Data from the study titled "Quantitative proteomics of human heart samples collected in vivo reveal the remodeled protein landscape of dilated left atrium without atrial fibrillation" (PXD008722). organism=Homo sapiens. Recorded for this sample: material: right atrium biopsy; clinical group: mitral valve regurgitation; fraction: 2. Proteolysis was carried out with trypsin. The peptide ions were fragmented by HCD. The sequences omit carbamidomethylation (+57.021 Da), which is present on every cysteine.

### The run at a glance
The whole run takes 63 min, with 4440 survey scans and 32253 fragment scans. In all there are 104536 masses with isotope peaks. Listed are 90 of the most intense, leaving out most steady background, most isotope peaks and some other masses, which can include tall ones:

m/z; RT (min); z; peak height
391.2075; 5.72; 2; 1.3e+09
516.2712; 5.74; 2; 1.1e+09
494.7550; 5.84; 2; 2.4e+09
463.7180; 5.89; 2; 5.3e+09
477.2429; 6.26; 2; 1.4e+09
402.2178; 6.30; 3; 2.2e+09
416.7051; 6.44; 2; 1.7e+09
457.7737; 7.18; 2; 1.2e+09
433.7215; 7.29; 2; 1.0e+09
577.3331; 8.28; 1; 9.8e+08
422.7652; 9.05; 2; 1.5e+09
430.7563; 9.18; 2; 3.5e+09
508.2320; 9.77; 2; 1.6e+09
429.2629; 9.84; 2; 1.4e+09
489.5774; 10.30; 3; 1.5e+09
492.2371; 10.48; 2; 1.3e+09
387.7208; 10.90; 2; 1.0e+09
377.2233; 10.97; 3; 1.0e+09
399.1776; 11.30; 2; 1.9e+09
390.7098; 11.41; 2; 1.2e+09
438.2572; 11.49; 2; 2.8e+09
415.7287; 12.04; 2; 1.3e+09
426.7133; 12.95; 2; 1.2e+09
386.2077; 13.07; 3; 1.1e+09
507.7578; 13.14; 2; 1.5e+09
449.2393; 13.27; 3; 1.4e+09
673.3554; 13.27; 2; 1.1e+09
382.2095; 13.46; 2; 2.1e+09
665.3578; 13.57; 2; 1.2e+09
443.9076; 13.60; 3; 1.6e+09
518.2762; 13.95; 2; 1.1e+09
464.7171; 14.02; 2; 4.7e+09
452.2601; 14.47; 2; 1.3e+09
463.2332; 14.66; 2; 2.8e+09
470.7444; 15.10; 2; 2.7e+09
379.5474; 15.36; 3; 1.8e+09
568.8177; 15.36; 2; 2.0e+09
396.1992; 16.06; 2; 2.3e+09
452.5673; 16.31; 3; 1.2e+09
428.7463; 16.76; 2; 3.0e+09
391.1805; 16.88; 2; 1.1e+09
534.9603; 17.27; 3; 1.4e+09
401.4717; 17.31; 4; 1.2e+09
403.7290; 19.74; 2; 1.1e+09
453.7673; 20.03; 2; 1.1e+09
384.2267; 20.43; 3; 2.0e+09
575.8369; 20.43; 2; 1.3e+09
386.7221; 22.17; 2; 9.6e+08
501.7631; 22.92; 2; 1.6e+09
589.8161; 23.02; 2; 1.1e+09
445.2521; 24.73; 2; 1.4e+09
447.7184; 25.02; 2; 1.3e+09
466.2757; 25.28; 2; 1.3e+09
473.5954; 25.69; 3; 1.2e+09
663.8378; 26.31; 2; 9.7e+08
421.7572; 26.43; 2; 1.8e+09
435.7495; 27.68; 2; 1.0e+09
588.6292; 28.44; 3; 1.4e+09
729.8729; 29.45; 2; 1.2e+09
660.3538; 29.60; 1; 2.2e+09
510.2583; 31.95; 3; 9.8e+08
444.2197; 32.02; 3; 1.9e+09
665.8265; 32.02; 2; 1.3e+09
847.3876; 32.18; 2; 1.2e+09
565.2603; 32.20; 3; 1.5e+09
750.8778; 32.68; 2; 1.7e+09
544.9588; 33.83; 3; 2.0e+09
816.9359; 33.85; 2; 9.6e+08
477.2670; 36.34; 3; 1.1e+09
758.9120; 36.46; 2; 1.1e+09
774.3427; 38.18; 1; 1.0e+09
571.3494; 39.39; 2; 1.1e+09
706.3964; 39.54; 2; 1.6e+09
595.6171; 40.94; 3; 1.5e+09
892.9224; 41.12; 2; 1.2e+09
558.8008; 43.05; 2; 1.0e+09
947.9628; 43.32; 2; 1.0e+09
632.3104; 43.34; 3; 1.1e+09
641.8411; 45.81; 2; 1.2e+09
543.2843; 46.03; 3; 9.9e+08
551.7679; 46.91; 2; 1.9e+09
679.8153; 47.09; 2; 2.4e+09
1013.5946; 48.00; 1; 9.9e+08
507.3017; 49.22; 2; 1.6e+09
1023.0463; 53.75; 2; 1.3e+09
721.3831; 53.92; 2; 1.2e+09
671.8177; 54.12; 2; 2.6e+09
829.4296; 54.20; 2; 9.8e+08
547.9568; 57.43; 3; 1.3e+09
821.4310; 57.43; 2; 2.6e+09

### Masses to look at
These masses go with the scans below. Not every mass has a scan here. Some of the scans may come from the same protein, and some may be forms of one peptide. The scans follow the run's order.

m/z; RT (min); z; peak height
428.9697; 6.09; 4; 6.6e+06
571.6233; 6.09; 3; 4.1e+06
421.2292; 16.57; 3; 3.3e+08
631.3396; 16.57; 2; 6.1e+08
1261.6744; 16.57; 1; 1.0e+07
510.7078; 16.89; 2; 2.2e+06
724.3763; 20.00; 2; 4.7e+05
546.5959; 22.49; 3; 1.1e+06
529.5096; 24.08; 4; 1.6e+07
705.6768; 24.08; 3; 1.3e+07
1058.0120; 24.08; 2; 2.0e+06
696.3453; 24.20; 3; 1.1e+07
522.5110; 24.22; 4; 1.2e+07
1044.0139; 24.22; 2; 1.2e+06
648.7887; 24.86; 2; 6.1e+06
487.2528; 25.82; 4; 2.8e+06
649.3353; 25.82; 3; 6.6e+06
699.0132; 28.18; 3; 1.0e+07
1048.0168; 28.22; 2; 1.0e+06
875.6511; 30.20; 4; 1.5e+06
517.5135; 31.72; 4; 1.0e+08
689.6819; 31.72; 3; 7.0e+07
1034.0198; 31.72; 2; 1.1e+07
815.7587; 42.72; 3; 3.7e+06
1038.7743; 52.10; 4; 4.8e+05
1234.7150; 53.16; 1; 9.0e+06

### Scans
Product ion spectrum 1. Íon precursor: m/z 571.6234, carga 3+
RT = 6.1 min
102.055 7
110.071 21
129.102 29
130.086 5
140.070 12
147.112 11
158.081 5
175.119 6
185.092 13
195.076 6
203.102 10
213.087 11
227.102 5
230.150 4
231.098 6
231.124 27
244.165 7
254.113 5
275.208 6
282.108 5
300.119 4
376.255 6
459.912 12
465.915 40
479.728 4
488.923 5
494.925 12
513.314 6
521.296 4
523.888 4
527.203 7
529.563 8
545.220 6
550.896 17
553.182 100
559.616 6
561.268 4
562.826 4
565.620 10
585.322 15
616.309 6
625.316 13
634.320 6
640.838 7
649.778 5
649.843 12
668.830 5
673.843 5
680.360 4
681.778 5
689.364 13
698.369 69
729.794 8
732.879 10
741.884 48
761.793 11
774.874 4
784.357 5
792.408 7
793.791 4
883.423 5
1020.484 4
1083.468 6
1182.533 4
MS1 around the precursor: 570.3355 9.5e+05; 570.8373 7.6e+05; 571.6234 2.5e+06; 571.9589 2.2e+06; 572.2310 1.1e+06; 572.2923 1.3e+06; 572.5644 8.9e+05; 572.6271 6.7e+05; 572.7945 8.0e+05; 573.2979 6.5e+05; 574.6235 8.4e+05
Assigned peaks: 147.112 (y1), 275.208 (y2), 376.255 (y3), 513.314 (y4), 521.296 (y9++), 585.322 (y10++), 649.843 (y11++), 698.369 (y12++), 465.915 (y12+++), 741.884 (y13++), 494.925 (y13+++), 792.408 (y14++), 231.098 (b2), 129.102 (y1-H2O), 130.086 (y1-NH3), 640.838 (y11-H2O++), 689.364 (y12-H2O++), 732.879 (y13-H2O++), 213.087 (b2-H2O), 300.119 (b3-H2O), 1083.468 (b10-H2O), 1182.533 (b11-H2O), 774.874 (b14-H2O++), 102.055 (a1), 203.102 (a2), 565.620 (prec-H2O+++), 185.092 (internal SP), 227.102 (internal PE), 230.150 (internal TK), 110.071 (Imm-H)
Candidate: ETSPEQRGSEVHTKK
How sure: very strong, 99%
From: Desmin (DES, P17661)

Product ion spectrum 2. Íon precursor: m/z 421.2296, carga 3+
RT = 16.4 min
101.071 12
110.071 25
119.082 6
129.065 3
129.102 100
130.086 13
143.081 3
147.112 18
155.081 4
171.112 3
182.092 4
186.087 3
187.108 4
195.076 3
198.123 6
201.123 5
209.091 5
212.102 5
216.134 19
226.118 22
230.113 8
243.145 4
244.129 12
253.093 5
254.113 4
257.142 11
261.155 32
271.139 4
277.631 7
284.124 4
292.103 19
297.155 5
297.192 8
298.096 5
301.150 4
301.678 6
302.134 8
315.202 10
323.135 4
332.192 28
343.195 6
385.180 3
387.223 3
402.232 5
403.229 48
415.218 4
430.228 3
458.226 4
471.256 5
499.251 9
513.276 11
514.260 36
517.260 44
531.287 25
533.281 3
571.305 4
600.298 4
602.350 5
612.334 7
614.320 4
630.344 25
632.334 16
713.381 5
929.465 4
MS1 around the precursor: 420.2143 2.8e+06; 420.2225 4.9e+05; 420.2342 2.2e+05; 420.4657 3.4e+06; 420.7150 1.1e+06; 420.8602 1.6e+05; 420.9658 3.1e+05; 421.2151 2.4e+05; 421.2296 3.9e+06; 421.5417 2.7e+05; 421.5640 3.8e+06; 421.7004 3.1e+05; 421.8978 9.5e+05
Assigned peaks: 147.112 (y1), 261.155 (y2), 332.192 (y3), 403.229 (y4), 531.287 (y5), 632.334 (y6), 216.134 (b2), 315.202 (b3), 402.232 (b4), 517.260 (b5), 630.344 (b6), 430.228 (b8++), 129.102 (y1-H2O), 130.086 (y1-NH3), 243.145 (y2-H2O), 244.129 (y2-NH3), 514.260 (y5-NH3), 614.320 (y6-H2O), 929.465 (y9-H2O), 198.123 (b2-H2O), 297.192 (b3-H2O), 499.251 (b5-H2O), 612.334 (b6-H2O), 713.381 (b7-H2O), 602.350 (a6), 143.081 (internal AA), 186.087 (internal AN), 187.108 (internal VS), 212.102 (internal TQ-H2O), 230.113 (internal TQ), 271.139 (internal QAA), 284.124 (internal VSD-H2O), 301.150 (internal TQA), 302.134 (internal VSD), 343.195 (internal LTQ), 385.180 (internal QAAN), 415.218 (internal VSDL), 458.226 (internal DLTQ), 101.071 (Imm-Q)
Candidate: SKVSDLTQAANK
How sure: very strong, 99%
From: Desmin (DES, P17661)

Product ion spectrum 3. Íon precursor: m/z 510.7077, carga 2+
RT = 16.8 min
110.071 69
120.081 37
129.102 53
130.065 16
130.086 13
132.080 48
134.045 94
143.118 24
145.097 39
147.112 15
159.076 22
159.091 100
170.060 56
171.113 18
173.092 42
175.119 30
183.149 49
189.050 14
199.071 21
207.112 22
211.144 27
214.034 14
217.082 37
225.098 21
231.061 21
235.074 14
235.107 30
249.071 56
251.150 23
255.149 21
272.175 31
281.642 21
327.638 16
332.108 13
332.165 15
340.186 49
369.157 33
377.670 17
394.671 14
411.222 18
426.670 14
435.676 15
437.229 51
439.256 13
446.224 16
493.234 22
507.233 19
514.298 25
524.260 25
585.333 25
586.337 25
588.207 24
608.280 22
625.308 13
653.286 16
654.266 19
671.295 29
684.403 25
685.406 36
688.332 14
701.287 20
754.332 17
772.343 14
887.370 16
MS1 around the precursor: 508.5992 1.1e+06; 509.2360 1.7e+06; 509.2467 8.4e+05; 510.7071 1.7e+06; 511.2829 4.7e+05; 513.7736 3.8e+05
Assigned peaks: 134.045 (y1), 249.071 (y2), 437.229 (b3), 524.260 (b4), 671.295 (b5), 772.343 (b6), 887.370 (b7), 231.061 (y2-H2O), 332.108 (y3-H2O), 653.286 (b5-H2O), 754.332 (b6-H2O), 377.670 (b6-H2O++), 272.175 (a2), 110.071 (Imm-H), 159.091 (Imm-W)
Candidate: WLHSM[Oxidation]TDD
How sure: very strong, 99%
From: NADH dehydrogenase [ubiquinone] 1 alpha subcomplex subunit 12 (NDUFA12, Q9UI09)

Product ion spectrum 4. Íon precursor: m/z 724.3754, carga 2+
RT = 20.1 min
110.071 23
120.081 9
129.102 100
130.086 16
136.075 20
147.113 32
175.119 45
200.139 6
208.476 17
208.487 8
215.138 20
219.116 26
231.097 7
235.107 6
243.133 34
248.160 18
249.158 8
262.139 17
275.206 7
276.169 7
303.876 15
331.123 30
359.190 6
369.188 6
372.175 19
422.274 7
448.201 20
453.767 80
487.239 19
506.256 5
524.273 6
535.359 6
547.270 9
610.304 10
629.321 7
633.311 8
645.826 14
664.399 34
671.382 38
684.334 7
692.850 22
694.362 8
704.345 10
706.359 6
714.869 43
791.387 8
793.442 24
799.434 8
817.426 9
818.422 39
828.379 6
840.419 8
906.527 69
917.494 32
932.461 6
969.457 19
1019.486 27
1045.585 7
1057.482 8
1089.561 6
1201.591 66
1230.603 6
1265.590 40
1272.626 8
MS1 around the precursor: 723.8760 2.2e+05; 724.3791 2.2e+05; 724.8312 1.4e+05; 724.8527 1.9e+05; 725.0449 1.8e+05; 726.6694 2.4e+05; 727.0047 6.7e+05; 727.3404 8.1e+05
Assigned peaks: 147.113 (y1), 262.139 (y2), 448.201 (y4), 547.270 (y5), 818.422 (y8), 917.494 (y9), 1045.585 (y10), 331.123 (b3), 629.321 (b6), 129.102 (y1-H2O), 130.086 (y1-NH3), 714.869 (prec-H2O++)
Candidate: TNDAKVGTLVGEDK at M+1
How sure: very strong, 99%
From: NADH dehydrogenase [ubiquinone] 1 alpha subcomplex subunit 12 (NDUFA12, Q9UI09)

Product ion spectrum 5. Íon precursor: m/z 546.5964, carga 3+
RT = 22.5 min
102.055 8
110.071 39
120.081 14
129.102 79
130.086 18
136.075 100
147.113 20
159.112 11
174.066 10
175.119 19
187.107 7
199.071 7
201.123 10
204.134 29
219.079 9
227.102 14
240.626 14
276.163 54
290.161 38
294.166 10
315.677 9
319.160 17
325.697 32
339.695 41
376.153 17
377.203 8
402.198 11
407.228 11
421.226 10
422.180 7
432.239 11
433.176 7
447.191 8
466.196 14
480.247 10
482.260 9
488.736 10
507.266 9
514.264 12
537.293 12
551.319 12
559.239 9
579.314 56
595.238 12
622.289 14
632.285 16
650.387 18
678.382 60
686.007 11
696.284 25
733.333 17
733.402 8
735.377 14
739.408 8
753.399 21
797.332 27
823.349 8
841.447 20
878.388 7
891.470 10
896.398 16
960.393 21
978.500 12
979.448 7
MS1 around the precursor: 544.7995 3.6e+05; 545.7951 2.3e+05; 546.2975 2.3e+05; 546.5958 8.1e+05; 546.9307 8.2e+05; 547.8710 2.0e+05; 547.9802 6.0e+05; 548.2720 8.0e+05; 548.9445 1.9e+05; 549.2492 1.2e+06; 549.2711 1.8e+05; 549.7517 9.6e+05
Assigned peaks: 147.113 (y1), 204.134 (y2), 319.160 (y3), 466.196 (y4), 595.238 (y5), 696.284 (y6), 797.332 (y7), 960.393 (y8), 294.166 (b2), 480.247 (b3), 240.626 (b3++), 579.314 (b4), 290.161 (b4++), 678.382 (b5), 339.695 (b5++), 841.447 (b6), 421.226 (b6++), 129.102 (y1-H2O), 130.086 (y1-NH3), 187.107 (y2-NH3), 402.198 (y4-CH4SO), 632.285 (y6-CH4SO), 733.333 (y7-CH4SO), 896.398 (y8-CH4SO), 551.319 (a4), 650.387 (a5), 102.055 (Imm-E), 110.071 (Imm-H), 136.075 (Imm-Y)
Candidate: HRWVVYTTEM[Oxidation]N[Deamidated]GK
How sure: very strong, 99%
From: NADH dehydrogenase [ubiquinone] 1 alpha subcomplex subunit 12 (NDUFA12, Q9UI09)

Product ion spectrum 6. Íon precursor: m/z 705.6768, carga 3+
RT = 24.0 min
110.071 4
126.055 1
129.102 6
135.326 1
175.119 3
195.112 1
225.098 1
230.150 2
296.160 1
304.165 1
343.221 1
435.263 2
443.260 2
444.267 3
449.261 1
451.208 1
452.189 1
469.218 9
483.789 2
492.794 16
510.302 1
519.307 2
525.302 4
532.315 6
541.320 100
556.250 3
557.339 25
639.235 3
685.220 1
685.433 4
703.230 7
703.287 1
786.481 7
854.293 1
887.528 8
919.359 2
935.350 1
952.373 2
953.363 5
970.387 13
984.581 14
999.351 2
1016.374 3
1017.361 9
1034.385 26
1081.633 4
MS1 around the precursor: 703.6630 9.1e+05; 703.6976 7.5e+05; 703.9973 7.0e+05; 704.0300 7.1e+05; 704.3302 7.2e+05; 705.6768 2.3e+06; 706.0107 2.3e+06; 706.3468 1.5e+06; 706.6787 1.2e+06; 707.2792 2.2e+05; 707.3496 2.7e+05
Assigned peaks: 175.119 (y1), 557.339 (y5), 685.433 (y6), 343.221 (y6++), 786.481 (y7), 887.528 (y8), 444.267 (y8++), 984.581 (y9), 492.794 (y9++), 1081.633 (y10), 541.320 (y10++), 469.218 (b3), 556.250 (b4), 703.287 (b5), 919.359 (b7), 1034.385 (b8), 443.260 (y4-NH3), 435.263 (y8-H2O++), 483.789 (y9-H2O++), 532.315 (y10-H2O++), 451.208 (b3-H2O), 970.387 (b8-CH4SO), 1016.374 (b8-H2O), 304.165 (a2), 195.112 (internal PP), 225.098 (internal HS), 230.150 (internal TK), 296.160 (internal PPT), 525.302 (internal PPTTK), 110.071 (Imm-H)
Candidate: W[Dioxidation]LHSM[Oxidation]TDDPPTTKPLTAR
How sure: strong, 85%
Alternatives: none of these [very weak, 15%]
From: NADH dehydrogenase [ubiquinone] 1 alpha subcomplex subunit 12 (NDUFA12, Q9UI09)

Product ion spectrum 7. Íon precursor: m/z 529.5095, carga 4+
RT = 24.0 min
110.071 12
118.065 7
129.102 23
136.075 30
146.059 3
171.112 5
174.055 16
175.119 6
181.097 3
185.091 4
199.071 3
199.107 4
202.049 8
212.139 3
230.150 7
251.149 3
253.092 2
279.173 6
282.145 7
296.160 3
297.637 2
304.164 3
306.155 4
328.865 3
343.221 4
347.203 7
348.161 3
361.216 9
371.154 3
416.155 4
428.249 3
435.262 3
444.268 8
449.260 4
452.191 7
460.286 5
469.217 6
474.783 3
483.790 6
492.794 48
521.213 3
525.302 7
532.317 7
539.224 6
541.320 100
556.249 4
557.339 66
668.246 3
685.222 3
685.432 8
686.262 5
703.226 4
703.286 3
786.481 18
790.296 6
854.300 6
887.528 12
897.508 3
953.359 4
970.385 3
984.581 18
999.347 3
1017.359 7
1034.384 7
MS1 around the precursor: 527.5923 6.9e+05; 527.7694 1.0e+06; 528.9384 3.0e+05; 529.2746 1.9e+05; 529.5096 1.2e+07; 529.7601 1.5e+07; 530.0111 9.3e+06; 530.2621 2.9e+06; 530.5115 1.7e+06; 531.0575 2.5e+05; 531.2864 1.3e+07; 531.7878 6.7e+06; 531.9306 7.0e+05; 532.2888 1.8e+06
Same neutral mass as scan 6, in a different charge state and at about the same time. Shared peaks include that scan's y6, y6++, y7, y8, y8++, y9, y9++ and y10++.
Assigned peaks: 175.119 (y1), 347.203 (y3), 460.286 (y4), 557.339 (y5), 279.173 (y5++), 685.432 (y6), 343.221 (y6++), 786.481 (y7), 887.528 (y8), 444.268 (y8++), 984.581 (y9), 492.794 (y9++), 328.865 (y9+++), 541.320 (y10++), 361.216 (y10+++), 469.217 (b3), 556.249 (b4), 703.286 (b5), 1034.384 (b8), 435.262 (y8-H2O++), 483.790 (y9-H2O++), 532.317 (y10-H2O++), 970.385 (b8-CH4SO), 304.164 (a2), 171.112 (internal PT-CO), 181.097 (internal PT-H2O), 199.107 (internal PT), 212.139 (internal TK-H2O), 230.150 (internal TK), 251.149 (internal LH), 296.160 (internal PPT), 428.249 (internal PTTK), 525.302 (internal PPTTK), 110.071 (Imm-H)
Candidate: W[Dioxidation]LHSM[Oxidation]TDDPPTTKPLTAR
How sure: strong, 90%
From: NADH dehydrogenase [ubiquinone] 1 alpha subcomplex subunit 12 (NDUFA12, Q9UI09)

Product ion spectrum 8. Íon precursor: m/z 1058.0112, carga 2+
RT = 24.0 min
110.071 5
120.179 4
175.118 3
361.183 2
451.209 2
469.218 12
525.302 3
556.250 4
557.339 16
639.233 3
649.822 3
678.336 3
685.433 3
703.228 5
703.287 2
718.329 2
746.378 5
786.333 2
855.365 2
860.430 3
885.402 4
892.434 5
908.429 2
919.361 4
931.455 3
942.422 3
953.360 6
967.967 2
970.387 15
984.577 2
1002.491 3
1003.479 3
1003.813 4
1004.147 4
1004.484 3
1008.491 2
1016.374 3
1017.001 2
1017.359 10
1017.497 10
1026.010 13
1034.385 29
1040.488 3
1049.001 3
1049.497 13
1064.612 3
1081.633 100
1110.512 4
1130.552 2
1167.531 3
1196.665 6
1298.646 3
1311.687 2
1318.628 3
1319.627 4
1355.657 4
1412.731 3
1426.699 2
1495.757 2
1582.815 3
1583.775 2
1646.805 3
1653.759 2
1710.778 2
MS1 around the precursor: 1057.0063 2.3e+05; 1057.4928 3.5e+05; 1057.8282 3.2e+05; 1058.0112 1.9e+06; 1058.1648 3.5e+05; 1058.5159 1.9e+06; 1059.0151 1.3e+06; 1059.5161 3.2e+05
The same neutral mass as scan 6, in a different charge state and at about the same time. Recurring here: scan 6's b5, b7, b8, y1, y5, y6, y9 and y10.
Assigned peaks: 175.118 (y1), 557.339 (y5), 685.433 (y6), 984.577 (y9), 1081.633 (y10), 1196.665 (y11), 1311.687 (y12), 1412.731 (y13), 1646.805 (y15), 892.434 (y16++), 469.218 (b3), 556.250 (b4), 703.287 (b5), 919.361 (b7), 1034.385 (b8), 1064.612 (y10-NH3), 860.430 (y16-CH4SO++), 451.209 (b3-H2O), 855.365 (b7-CH4SO), 970.387 (b8-CH4SO), 1016.374 (b8-H2O), 1026.010 (prec-CH4SO++), 1049.001 (prec-H2O++), 1049.497 (prec-NH3++), 525.302 (internal PPTTK), 110.071 (Imm-H)
Candidate: W[Dioxidation]LHSM[Oxidation]TDDPPTTKPLTAR
How sure: strong, 85%
Alternatives: none of these [very weak, 15%]
From: NADH dehydrogenase [ubiquinone] 1 alpha subcomplex subunit 12 (NDUFA12, Q9UI09)

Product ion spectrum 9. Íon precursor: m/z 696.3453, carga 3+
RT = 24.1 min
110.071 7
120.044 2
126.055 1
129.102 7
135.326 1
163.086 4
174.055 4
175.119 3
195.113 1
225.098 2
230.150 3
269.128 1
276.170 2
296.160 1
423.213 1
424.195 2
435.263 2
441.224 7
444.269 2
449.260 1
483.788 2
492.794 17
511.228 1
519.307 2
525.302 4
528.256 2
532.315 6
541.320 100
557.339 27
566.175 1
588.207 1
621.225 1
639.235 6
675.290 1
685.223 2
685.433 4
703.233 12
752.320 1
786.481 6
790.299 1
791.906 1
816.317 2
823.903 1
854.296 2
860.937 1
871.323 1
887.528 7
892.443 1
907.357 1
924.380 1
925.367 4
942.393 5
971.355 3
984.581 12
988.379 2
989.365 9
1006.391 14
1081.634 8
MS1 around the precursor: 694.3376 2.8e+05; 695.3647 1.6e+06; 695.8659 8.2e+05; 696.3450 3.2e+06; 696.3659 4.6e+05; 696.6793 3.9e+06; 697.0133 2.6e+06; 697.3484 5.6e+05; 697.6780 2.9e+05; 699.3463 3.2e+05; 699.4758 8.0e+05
Relative to scan 8, this peptide measures about 27.99 Da lighter. Recurring here: that scan's y1, y5, y6, y9 and y10. Shifted by that mass: that scan's b3 to 441.224, b4 to 528.256, b5 to 675.290, b8 to 1006.391.
Assigned peaks: 175.119 (y1), 557.339 (y5), 685.433 (y6), 786.481 (y7), 887.528 (y8), 444.269 (y8++), 984.581 (y9), 492.794 (y9++), 1081.634 (y10), 541.320 (y10++), 823.903 (y15++), 441.224 (b3), 528.256 (b4), 675.290 (b5), 1006.391 (b8), 435.263 (y8-H2O++), 483.788 (y9-H2O++), 532.315 (y10-H2O++), 791.906 (y15-CH4SO++), 423.213 (b3-H2O), 942.393 (b8-CH4SO), 988.379 (b8-H2O), 163.086 (a1), 276.170 (a2), 195.113 (internal PP), 225.098 (internal HS), 230.150 (internal TK), 296.160 (internal PPT), 525.302 (internal PPTTK), 110.071 (Imm-H)
Candidate: W[Trp->Kynurenin]LHSM[Oxidation]TDDPPTTKPLTAR
How sure: strong, 90%
From: NADH dehydrogenase [ubiquinone] 1 alpha subcomplex subunit 12 (NDUFA12, Q9UI09)

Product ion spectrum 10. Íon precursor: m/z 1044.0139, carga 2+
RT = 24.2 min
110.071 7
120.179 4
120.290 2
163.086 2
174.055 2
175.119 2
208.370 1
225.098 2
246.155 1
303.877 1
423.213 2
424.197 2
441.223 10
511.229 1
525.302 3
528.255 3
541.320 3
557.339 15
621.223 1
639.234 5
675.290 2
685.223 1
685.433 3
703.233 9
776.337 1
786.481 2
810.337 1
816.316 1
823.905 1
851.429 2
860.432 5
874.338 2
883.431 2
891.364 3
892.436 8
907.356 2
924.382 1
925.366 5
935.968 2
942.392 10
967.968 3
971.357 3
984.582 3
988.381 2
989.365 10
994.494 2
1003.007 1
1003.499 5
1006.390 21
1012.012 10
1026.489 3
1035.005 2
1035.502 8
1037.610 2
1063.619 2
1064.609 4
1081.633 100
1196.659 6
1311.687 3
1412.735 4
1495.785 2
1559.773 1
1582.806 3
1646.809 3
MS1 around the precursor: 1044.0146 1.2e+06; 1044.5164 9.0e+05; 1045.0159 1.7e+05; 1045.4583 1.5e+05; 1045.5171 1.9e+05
The same neutral mass as scan 9, at another charge and at about the same time. The peaks in common include scan 9's y1, y5, y6, y7, y9, y10, y10++ and y15++.
Assigned peaks: 175.119 (y1), 246.155 (y2), 557.339 (y5), 685.433 (y6), 786.481 (y7), 984.582 (y9), 1081.633 (y10), 541.320 (y10++), 1196.659 (y11), 1311.687 (y12), 1412.735 (y13), 1559.773 (y14), 1646.809 (y15), 823.905 (y15++), 892.436 (y16++), 441.223 (b3), 528.255 (b4), 675.290 (b5), 776.337 (b6), 891.364 (b7), 1006.390 (b8), 1063.619 (y10-H2O), 1064.609 (y10-NH3), 1582.806 (y15-CH4SO), 860.432 (y16-CH4SO++), 883.431 (y16-H2O++), 423.213 (b3-H2O), 942.392 (b8-CH4SO), 988.381 (b8-H2O), 163.086 (a1), 1012.012 (prec-CH4SO++), 1035.005 (prec-H2O++), 1035.502 (prec-NH3++), 225.098 (internal HS), 525.302 (internal PPTTK), 110.071 (Imm-H)
Candidate: W[Trp->Kynurenin]LHSM[Oxidation]TDDPPTTKPLTAR
How sure: strong, 90%
From: NADH dehydrogenase [ubiquinone] 1 alpha subcomplex subunit 12 (NDUFA12, Q9UI09)

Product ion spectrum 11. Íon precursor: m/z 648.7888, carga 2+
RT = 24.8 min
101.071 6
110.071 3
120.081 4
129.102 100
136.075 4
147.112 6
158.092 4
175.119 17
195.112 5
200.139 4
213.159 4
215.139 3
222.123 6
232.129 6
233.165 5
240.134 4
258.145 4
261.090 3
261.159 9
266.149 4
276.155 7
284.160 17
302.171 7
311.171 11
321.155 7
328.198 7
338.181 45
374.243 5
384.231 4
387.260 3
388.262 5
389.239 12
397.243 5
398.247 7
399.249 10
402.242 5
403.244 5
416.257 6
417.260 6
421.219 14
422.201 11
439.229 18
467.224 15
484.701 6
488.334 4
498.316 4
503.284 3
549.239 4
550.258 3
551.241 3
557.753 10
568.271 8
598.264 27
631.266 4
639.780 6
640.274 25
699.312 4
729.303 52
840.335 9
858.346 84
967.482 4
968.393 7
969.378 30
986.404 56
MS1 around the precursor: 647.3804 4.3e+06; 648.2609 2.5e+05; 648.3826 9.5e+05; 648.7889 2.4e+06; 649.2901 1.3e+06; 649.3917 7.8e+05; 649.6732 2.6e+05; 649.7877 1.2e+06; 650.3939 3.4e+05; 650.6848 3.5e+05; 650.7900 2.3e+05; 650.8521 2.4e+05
Assigned peaks: 175.119 (y1), 338.181 (y2), 467.224 (y3), 598.264 (y4), 729.303 (y5), 858.346 (y6), 986.404 (y7), 557.753 (y8++), 311.171 (b3), 439.229 (b4), 568.271 (b5), 699.312 (b6), 158.092 (y1-NH3), 321.155 (y2-NH3), 840.335 (y6-H2O), 968.393 (y7-H2O), 969.378 (y7-NH3), 484.701 (y7-H2O++), 549.239 (y8-NH3++), 421.219 (b4-H2O), 422.201 (b4-NH3), 550.258 (b5-H2O), 551.241 (b5-NH3), 639.780 (prec-H2O++), 640.274 (prec-NH3++), 200.139 (internal AK), 261.090 (internal EM), 328.198 (internal AKQ), 101.071 (Imm-Q), 136.075 (Imm-Y)
Candidate: [Gln->pyro-Glu]-QAKQEMMEYR
How sure: very strong, 99%
From: Desmin (DES, P17661)

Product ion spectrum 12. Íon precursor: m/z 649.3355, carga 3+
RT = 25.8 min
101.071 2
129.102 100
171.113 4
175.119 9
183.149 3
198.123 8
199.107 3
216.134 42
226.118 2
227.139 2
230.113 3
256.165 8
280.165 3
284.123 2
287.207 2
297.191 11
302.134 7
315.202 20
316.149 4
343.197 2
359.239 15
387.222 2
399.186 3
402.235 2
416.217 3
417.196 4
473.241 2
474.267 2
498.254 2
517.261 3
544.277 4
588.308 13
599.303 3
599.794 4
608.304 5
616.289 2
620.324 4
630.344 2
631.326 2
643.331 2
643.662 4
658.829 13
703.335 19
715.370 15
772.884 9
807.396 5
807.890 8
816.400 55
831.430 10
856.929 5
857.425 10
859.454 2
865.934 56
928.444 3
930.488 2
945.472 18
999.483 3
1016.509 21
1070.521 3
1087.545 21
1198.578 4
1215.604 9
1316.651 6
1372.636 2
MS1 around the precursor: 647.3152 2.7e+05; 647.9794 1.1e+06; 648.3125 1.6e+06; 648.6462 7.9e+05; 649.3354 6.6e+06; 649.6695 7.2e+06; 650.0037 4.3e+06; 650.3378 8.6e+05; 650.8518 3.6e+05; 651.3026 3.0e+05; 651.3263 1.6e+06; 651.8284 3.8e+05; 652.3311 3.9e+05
Compared with scan 2, this peptide measures about 684.32 Da heavier. The peaks in common include that scan's b2, b3, b4, b5 and b6. Moved by the same mass: scan 2's y1 to 831.430 (y7 here), y2 to 945.472 (y8 here), y3 to 1016.509 (y9 here), y4 to 1087.545 (y10 here), y5 to 1215.604 (y11 here).
Assigned peaks: 175.119 (y1), 359.239 (y3), 474.267 (y4), 588.308 (y5), 703.335 (y6), 831.430 (y7), 416.217 (y7++), 945.472 (y8), 473.241 (y8++), 1016.509 (y9), 1087.545 (y10), 544.277 (y10++), 1215.604 (y11), 608.304 (y11++), 1316.651 (y12), 658.829 (y12++), 715.370 (y13++), 772.884 (y14++), 816.400 (y15++), 865.934 (y16++), 620.324 (y17+++), 216.134 (b2), 315.202 (b3), 402.235 (b4), 517.261 (b5), 630.344 (b6), 859.454 (b8), 930.488 (b9), 928.444 (y8-NH3), 999.483 (y9-NH3), 1070.521 (y10-NH3), 1198.578 (y11-NH3), 599.303 (y11-H2O++), 599.794 (y11-NH3++), 807.396 (y15-H2O++), 807.890 (y15-NH3++), 856.929 (y16-H2O++), 857.425 (y16-NH3++), 198.123 (b2-H2O), 199.107 (b2-NH3), 297.191 (b3-H2O), 287.207 (a3), 643.331 (prec-H2O+++), 643.662 (prec-NH3+++), 230.113 (internal TQ), 284.123 (internal VSD-H2O), 302.134 (internal VSD), 316.149 (internal SDL), 343.197 (internal LTQ), 417.196 (internal SDLT), 101.071 (Imm-Q)
Candidate: SKVSDLTQAANKN[Deamidated]NDALR
How sure: very strong, 98%
From: Desmin (DES, P17661)

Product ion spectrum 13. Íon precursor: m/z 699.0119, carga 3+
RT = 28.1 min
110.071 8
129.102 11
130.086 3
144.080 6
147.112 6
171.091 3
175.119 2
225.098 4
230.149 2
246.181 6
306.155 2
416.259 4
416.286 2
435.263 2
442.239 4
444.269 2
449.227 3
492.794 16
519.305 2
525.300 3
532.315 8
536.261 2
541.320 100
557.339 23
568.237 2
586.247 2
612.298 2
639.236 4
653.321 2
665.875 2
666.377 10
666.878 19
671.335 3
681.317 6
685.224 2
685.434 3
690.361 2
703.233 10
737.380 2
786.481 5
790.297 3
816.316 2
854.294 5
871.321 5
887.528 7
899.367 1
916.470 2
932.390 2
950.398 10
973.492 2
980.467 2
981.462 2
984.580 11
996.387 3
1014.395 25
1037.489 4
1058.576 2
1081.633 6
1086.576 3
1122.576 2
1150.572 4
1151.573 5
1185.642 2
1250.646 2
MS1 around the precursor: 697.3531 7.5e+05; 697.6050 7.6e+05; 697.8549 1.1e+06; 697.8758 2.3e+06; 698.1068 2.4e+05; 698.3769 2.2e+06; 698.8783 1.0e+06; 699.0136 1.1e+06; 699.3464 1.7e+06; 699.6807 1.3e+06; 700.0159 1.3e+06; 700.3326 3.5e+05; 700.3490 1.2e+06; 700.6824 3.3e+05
Assigned peaks: 175.119 (y1), 557.339 (y5), 685.434 (y6), 786.481 (y7), 887.528 (y8), 444.269 (y8++), 984.580 (y9), 492.794 (y9++), 1081.633 (y10), 541.320 (y10++), 899.367 (b7), 1014.395 (b8), 435.263 (y8-H2O++), 532.315 (y10-H2O++), 996.387 (b8-H2O), 225.098 (internal HS), 230.149 (internal TK), 525.300 (internal PPTTK), 110.071 (Imm-H)
Candidate: [Formyl]-WLHSMTDDPPTTKPLTAR
How sure: very weak, 35%
Alternatives: none of these [moderate, 65%]
From: NADH dehydrogenase [ubiquinone] 1 alpha subcomplex subunit 12 (NDUFA12, Q9UI09), if the peptide is right

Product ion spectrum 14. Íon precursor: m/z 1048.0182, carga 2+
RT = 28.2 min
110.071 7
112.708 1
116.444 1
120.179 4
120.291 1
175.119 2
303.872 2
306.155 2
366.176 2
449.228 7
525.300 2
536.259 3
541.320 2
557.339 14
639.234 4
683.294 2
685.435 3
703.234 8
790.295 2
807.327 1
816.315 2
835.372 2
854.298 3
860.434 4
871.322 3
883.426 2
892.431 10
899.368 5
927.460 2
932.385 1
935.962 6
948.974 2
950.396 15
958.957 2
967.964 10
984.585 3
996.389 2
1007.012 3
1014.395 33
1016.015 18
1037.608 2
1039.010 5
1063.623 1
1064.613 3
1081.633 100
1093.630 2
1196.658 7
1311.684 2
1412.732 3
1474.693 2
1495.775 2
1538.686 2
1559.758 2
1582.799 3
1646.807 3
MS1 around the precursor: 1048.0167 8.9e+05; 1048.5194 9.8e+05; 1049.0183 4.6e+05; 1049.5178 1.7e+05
Assigned peaks: 175.119 (y1), 557.339 (y5), 685.435 (y6), 984.585 (y9), 1081.633 (y10), 541.320 (y10++), 1196.658 (y11), 1311.684 (y12), 1412.732 (y13), 683.294 (b5), 899.368 (b7), 1014.395 (b8), 1538.686 (b13), 1063.623 (y10-H2O), 1064.613 (y10-NH3), 996.389 (b8-H2O), 1039.010 (prec-H2O++), 525.300 (internal PPTTK), 110.071 (Imm-H)
Candidate: [Formyl]-WLHSMTDDPPTTKPLTAR
How sure: very weak, 35%
Alternatives: none of these [moderate, 65%]
From: NADH dehydrogenase [ubiquinone] 1 alpha subcomplex subunit 12 (NDUFA12, Q9UI09), if the peptide is right

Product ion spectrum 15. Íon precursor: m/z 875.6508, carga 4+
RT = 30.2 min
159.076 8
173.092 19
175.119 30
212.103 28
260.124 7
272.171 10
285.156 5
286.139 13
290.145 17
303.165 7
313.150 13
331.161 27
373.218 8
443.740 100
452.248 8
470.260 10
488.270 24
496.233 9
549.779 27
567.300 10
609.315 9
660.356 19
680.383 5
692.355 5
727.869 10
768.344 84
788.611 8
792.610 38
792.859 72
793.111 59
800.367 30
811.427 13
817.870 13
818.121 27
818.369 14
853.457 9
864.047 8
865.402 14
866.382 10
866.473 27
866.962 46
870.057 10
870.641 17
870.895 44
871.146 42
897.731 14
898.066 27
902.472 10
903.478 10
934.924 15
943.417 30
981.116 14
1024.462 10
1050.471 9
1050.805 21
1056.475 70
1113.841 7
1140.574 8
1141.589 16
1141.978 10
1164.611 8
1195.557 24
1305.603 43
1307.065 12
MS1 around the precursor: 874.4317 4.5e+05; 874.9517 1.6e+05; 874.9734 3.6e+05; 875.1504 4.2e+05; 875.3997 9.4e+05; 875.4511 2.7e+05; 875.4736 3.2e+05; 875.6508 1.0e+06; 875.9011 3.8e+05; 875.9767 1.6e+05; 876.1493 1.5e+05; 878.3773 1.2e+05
Assigned peaks: 175.119 (y1), 290.145 (y2), 443.740 (y7++), 549.779 (y9++), 800.367 (y14++), 934.924 (y17++), 768.344 (y20+++), 864.047 (y23+++), 897.731 (y24+++), 943.417 (y25+++), 981.116 (y26+++), 1056.475 (y28+++), 817.870 (y29++++), 1113.841 (y30+++), 159.076 (b2), 331.161 (b4), 1195.557 (b12), 212.103 (b3-H2O), 313.150 (b4-H2O), 303.165 (a4), 870.641 (prec-H2O++++), 870.895 (prec-NH3++++), 173.092 (internal TA), 818.121 (y29++++ M+1), 818.369 (y29++++ M+2), 871.146 (prec-NH3++++ M+1), 898.066 (y24+++ M+1)
Candidate: GTATPELHTATDYRDGPDGNSNEPDTRPLEDR at M+2
How sure: strong, 90%
From: A-kinase anchor protein 13 (AKAP13, Q12802)

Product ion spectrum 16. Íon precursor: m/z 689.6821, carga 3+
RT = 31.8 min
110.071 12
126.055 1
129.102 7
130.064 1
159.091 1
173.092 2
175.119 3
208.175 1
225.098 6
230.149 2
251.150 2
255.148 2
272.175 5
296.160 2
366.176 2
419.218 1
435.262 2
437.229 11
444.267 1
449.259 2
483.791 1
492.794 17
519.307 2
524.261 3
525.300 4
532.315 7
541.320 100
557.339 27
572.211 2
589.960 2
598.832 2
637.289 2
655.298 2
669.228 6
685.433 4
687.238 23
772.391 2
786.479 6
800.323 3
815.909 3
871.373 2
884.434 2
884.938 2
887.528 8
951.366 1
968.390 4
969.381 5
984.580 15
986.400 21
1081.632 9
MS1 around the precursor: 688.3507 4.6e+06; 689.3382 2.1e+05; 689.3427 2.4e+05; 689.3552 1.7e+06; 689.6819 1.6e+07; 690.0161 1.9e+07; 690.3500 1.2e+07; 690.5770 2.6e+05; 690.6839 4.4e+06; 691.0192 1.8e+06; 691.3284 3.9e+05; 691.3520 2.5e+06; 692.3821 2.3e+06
Compared with scan 10, this peptide measures about 19.99 Da lighter. Recurring here: that scan's y1, y5, y6, y7, y9, y10 and y10++. Moved by the same mass: scan 10's b5 to 655.298, b7 to 871.373, b8 to 986.400.
Assigned peaks: 175.119 (y1), 557.339 (y5), 685.433 (y6), 786.479 (y7), 887.528 (y8), 444.267 (y8++), 984.580 (y9), 492.794 (y9++), 1081.632 (y10), 541.320 (y10++), 598.832 (y11++), 772.391 (y14++), 815.909 (y15++), 884.434 (y16++), 589.960 (y16+++), 437.229 (b3), 524.261 (b4), 655.298 (b5), 871.373 (b7), 986.400 (b8), 435.262 (y8-H2O++), 483.791 (y9-H2O++), 532.315 (y10-H2O++), 419.218 (b3-H2O), 637.289 (b5-H2O), 968.390 (b8-H2O), 272.175 (a2), 173.092 (internal TA), 225.098 (internal HS), 230.149 (internal TK), 251.150 (internal LH), 296.160 (internal PPT), 525.300 (internal PPTTK), 110.071 (Imm-H), 159.091 (Imm-W), 884.938 (y16++ M+1)
Candidate: WLHSMTDDPPTTKPLTAR
How sure: very strong, 99%
From: NADH dehydrogenase [ubiquinone] 1 alpha subcomplex subunit 12 (NDUFA12, Q9UI09)

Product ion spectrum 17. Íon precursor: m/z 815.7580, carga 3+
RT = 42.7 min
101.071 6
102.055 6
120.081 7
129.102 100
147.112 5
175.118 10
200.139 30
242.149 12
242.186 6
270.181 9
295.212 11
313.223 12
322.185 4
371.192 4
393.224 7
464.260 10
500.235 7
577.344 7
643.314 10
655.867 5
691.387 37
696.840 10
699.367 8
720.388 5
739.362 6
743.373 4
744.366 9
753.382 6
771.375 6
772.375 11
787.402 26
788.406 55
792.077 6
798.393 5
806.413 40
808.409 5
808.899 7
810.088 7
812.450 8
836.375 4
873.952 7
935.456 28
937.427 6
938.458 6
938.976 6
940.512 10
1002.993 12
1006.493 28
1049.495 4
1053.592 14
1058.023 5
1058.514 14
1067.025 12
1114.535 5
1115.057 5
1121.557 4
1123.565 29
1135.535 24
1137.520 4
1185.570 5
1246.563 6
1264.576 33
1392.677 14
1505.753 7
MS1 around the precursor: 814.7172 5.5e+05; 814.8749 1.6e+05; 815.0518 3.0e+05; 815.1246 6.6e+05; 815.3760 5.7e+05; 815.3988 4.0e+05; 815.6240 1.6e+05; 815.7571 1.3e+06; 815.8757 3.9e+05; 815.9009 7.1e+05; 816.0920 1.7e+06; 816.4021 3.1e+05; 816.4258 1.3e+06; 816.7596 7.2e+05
Assigned peaks: 175.118 (y1), 322.185 (y2), 393.224 (y3), 464.260 (y4), 577.344 (y5), 691.387 (y6), 806.413 (y7), 935.456 (y8), 1006.493 (y9), 1135.535 (y10), 1264.576 (y11), 1392.677 (y12), 696.840 (y12++), 1505.753 (y13), 753.382 (y13++), 873.952 (y15++), 1002.993 (y17++), 1067.025 (y18++), 1123.565 (y19++), 792.077 (y20+++), 200.139 (b2), 313.223 (b3), 699.367 (b6), 812.450 (b7), 940.512 (b8), 1053.592 (b9), 655.867 (b11++), 720.388 (b12++), 1246.563 (y11-H2O), 808.409 (y14-H2O++), 808.899 (y14-NH3++), 1058.023 (y18-H2O++), 1058.514 (y18-NH3++), 1115.057 (y19-NH3++), 295.212 (b3-H2O), 810.088 (prec-NH3+++), 242.149 (internal LQ), 242.186 (internal KL), 371.192 (internal LQE), 500.235 (internal LQEE), 101.071 (Imm-Q), 102.055 (Imm-E), 120.081 (Imm-F)
Candidate: AKLQEEIQLKEEAEN[Deamidated]NLAAFR
How sure: strong, 95%
From: Desmin (DES, P17661)

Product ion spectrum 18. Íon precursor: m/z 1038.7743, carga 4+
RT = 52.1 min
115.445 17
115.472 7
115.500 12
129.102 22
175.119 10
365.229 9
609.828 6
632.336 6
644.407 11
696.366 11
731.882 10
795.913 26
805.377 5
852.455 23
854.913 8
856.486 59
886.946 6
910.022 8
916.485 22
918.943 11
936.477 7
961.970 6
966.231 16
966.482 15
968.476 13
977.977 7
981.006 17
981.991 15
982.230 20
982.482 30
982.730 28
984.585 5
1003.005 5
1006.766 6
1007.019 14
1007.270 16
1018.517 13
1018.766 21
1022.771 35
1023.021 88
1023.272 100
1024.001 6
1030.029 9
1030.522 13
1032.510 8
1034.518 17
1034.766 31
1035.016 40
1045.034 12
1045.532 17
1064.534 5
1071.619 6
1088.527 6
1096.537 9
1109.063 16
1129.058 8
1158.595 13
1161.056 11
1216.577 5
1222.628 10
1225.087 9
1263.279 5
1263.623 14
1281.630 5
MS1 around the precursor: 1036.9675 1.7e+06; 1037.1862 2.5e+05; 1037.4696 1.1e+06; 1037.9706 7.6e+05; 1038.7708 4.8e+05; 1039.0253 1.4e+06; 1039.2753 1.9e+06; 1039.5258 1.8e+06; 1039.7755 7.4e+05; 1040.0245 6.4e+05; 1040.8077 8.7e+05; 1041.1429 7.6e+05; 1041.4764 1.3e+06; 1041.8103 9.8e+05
Assigned peaks: 175.119 (y1), 644.407 (y6), 856.486 (y8), 984.585 (y9), 1071.619 (y10), 609.828 (y11++), 805.377 (y14++), 854.913 (y15++), 918.943 (y16++), 968.476 (y17++), 1032.510 (y18++), 1096.537 (y19++), 1161.056 (y20++), 1225.087 (y21++), 1281.630 (y22++), 1263.279 (y32+++), 365.229 (b3), 632.336 (b10++), 696.366 (b11++), 731.882 (b12++), 795.913 (b13++), 852.455 (b14++), 916.485 (b15++), 981.006 (b16++), 1045.034 (b17++), 1109.063 (b18++), 1158.595 (b19++), 1222.628 (b20++), 886.946 (y16-CH4SO++), 936.477 (y17-CH4SO++), 1024.001 (y18-NH3++), 1064.534 (y19-CH4SO++), 1129.058 (y20-CH4SO++), 1216.577 (y21-NH3++), 1022.771 (prec-CH4SO++++), 1034.518 (prec-NH3++++), 1023.021 (prec-CH4SO++++ M+1), 1023.272 (prec-CH4SO++++ M+2), 1034.766 (prec-NH3++++ M+1), 1035.016 (prec-NH3++++ M+2), 1045.532 (b17++ M+1), 1263.623 (y32+++ M+1)
Candidate: KVHEEEIRELQAQLQEQQVQVEM[Oxidation]DM[Oxidation]SKPDLTAALR
How sure: very strong, 99%
From: Desmin (DES, P17661)

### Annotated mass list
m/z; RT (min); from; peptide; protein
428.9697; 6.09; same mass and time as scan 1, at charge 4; ETSPEQRGSEVHTKK; DES
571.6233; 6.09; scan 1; ETSPEQRGSEVHTKK; DES
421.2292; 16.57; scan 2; SKVSDLTQAANK; DES
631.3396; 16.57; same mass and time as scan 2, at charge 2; SKVSDLTQAANK; DES
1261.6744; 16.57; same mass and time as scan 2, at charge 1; SKVSDLTQAANK; DES
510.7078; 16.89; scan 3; WLHSM[Oxidation]TDD; NDUFA12
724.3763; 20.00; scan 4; TNDAKVGTLVGEDK at M+1; NDUFA12
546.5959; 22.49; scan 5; HRWVVYTTEM[Oxidation]N[Deamidated]GK; NDUFA12
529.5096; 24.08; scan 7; W[Dioxidation]LHSM[Oxidation]TDDPPTTKPLTAR; NDUFA12
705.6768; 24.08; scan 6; W[Dioxidation]LHSM[Oxidation]TDDPPTTKPLTAR; NDUFA12
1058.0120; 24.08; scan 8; W[Dioxidation]LHSM[Oxidation]TDDPPTTKPLTAR; NDUFA12
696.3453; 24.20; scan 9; W[Trp->Kynurenin]LHSM[Oxidation]TDDPPTTKPLTAR; NDUFA12
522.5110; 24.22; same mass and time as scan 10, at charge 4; W[Trp->Kynurenin]LHSM[Oxidation]TDDPPTTKPLTAR; NDUFA12
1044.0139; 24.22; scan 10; W[Trp->Kynurenin]LHSM[Oxidation]TDDPPTTKPLTAR; NDUFA12
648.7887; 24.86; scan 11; [Gln->pyro-Glu]-QAKQEMMEYR; DES
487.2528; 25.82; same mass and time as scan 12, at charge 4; SKVSDLTQAANKN[Deamidated]NDALR; DES
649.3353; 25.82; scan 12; SKVSDLTQAANKN[Deamidated]NDALR; DES
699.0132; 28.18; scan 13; [Formyl]-WLHSMTDDPPTTKPLTAR (only a guess); NDUFA12, if the peptide is right
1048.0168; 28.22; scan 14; [Formyl]-WLHSMTDDPPTTKPLTAR (only a guess); NDUFA12, if the peptide is right
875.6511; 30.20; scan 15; GTATPELHTATDYRDGPDGNSNEPDTRPLEDR at M+2; AKAP13
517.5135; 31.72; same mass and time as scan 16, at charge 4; WLHSMTDDPPTTKPLTAR; NDUFA12
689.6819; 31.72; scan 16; WLHSMTDDPPTTKPLTAR; NDUFA12
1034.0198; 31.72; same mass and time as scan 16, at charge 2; WLHSMTDDPPTTKPLTAR; NDUFA12
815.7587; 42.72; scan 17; AKLQEEIQLKEEAEN[Deamidated]NLAAFR; DES
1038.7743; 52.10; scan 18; KVHEEEIRELQAQLQEQQVQVEM[Oxidation]DM[Oxidation]SKPDLTAALR; DES
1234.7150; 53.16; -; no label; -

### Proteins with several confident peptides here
- Scans 1, 2, 11, 12, 17 and 18: 6 peptides of Desmin (DES, P17661). These scans cover residues 192-212, 241-275, 298-325 and 430-444 of its 470 residues.
- Scans 3, 4, 5, 6, 7, 8, 9, 10 and 16: 4 peptides of NADH dehydrogenase [ubiquinone] 1 alpha subcomplex subunit 12 (NDUFA12, Q9UI09). These scans cover residues 30-43, 59-71 and 89-106 of its 145 residues. Scans 13 and 14 may belong here too.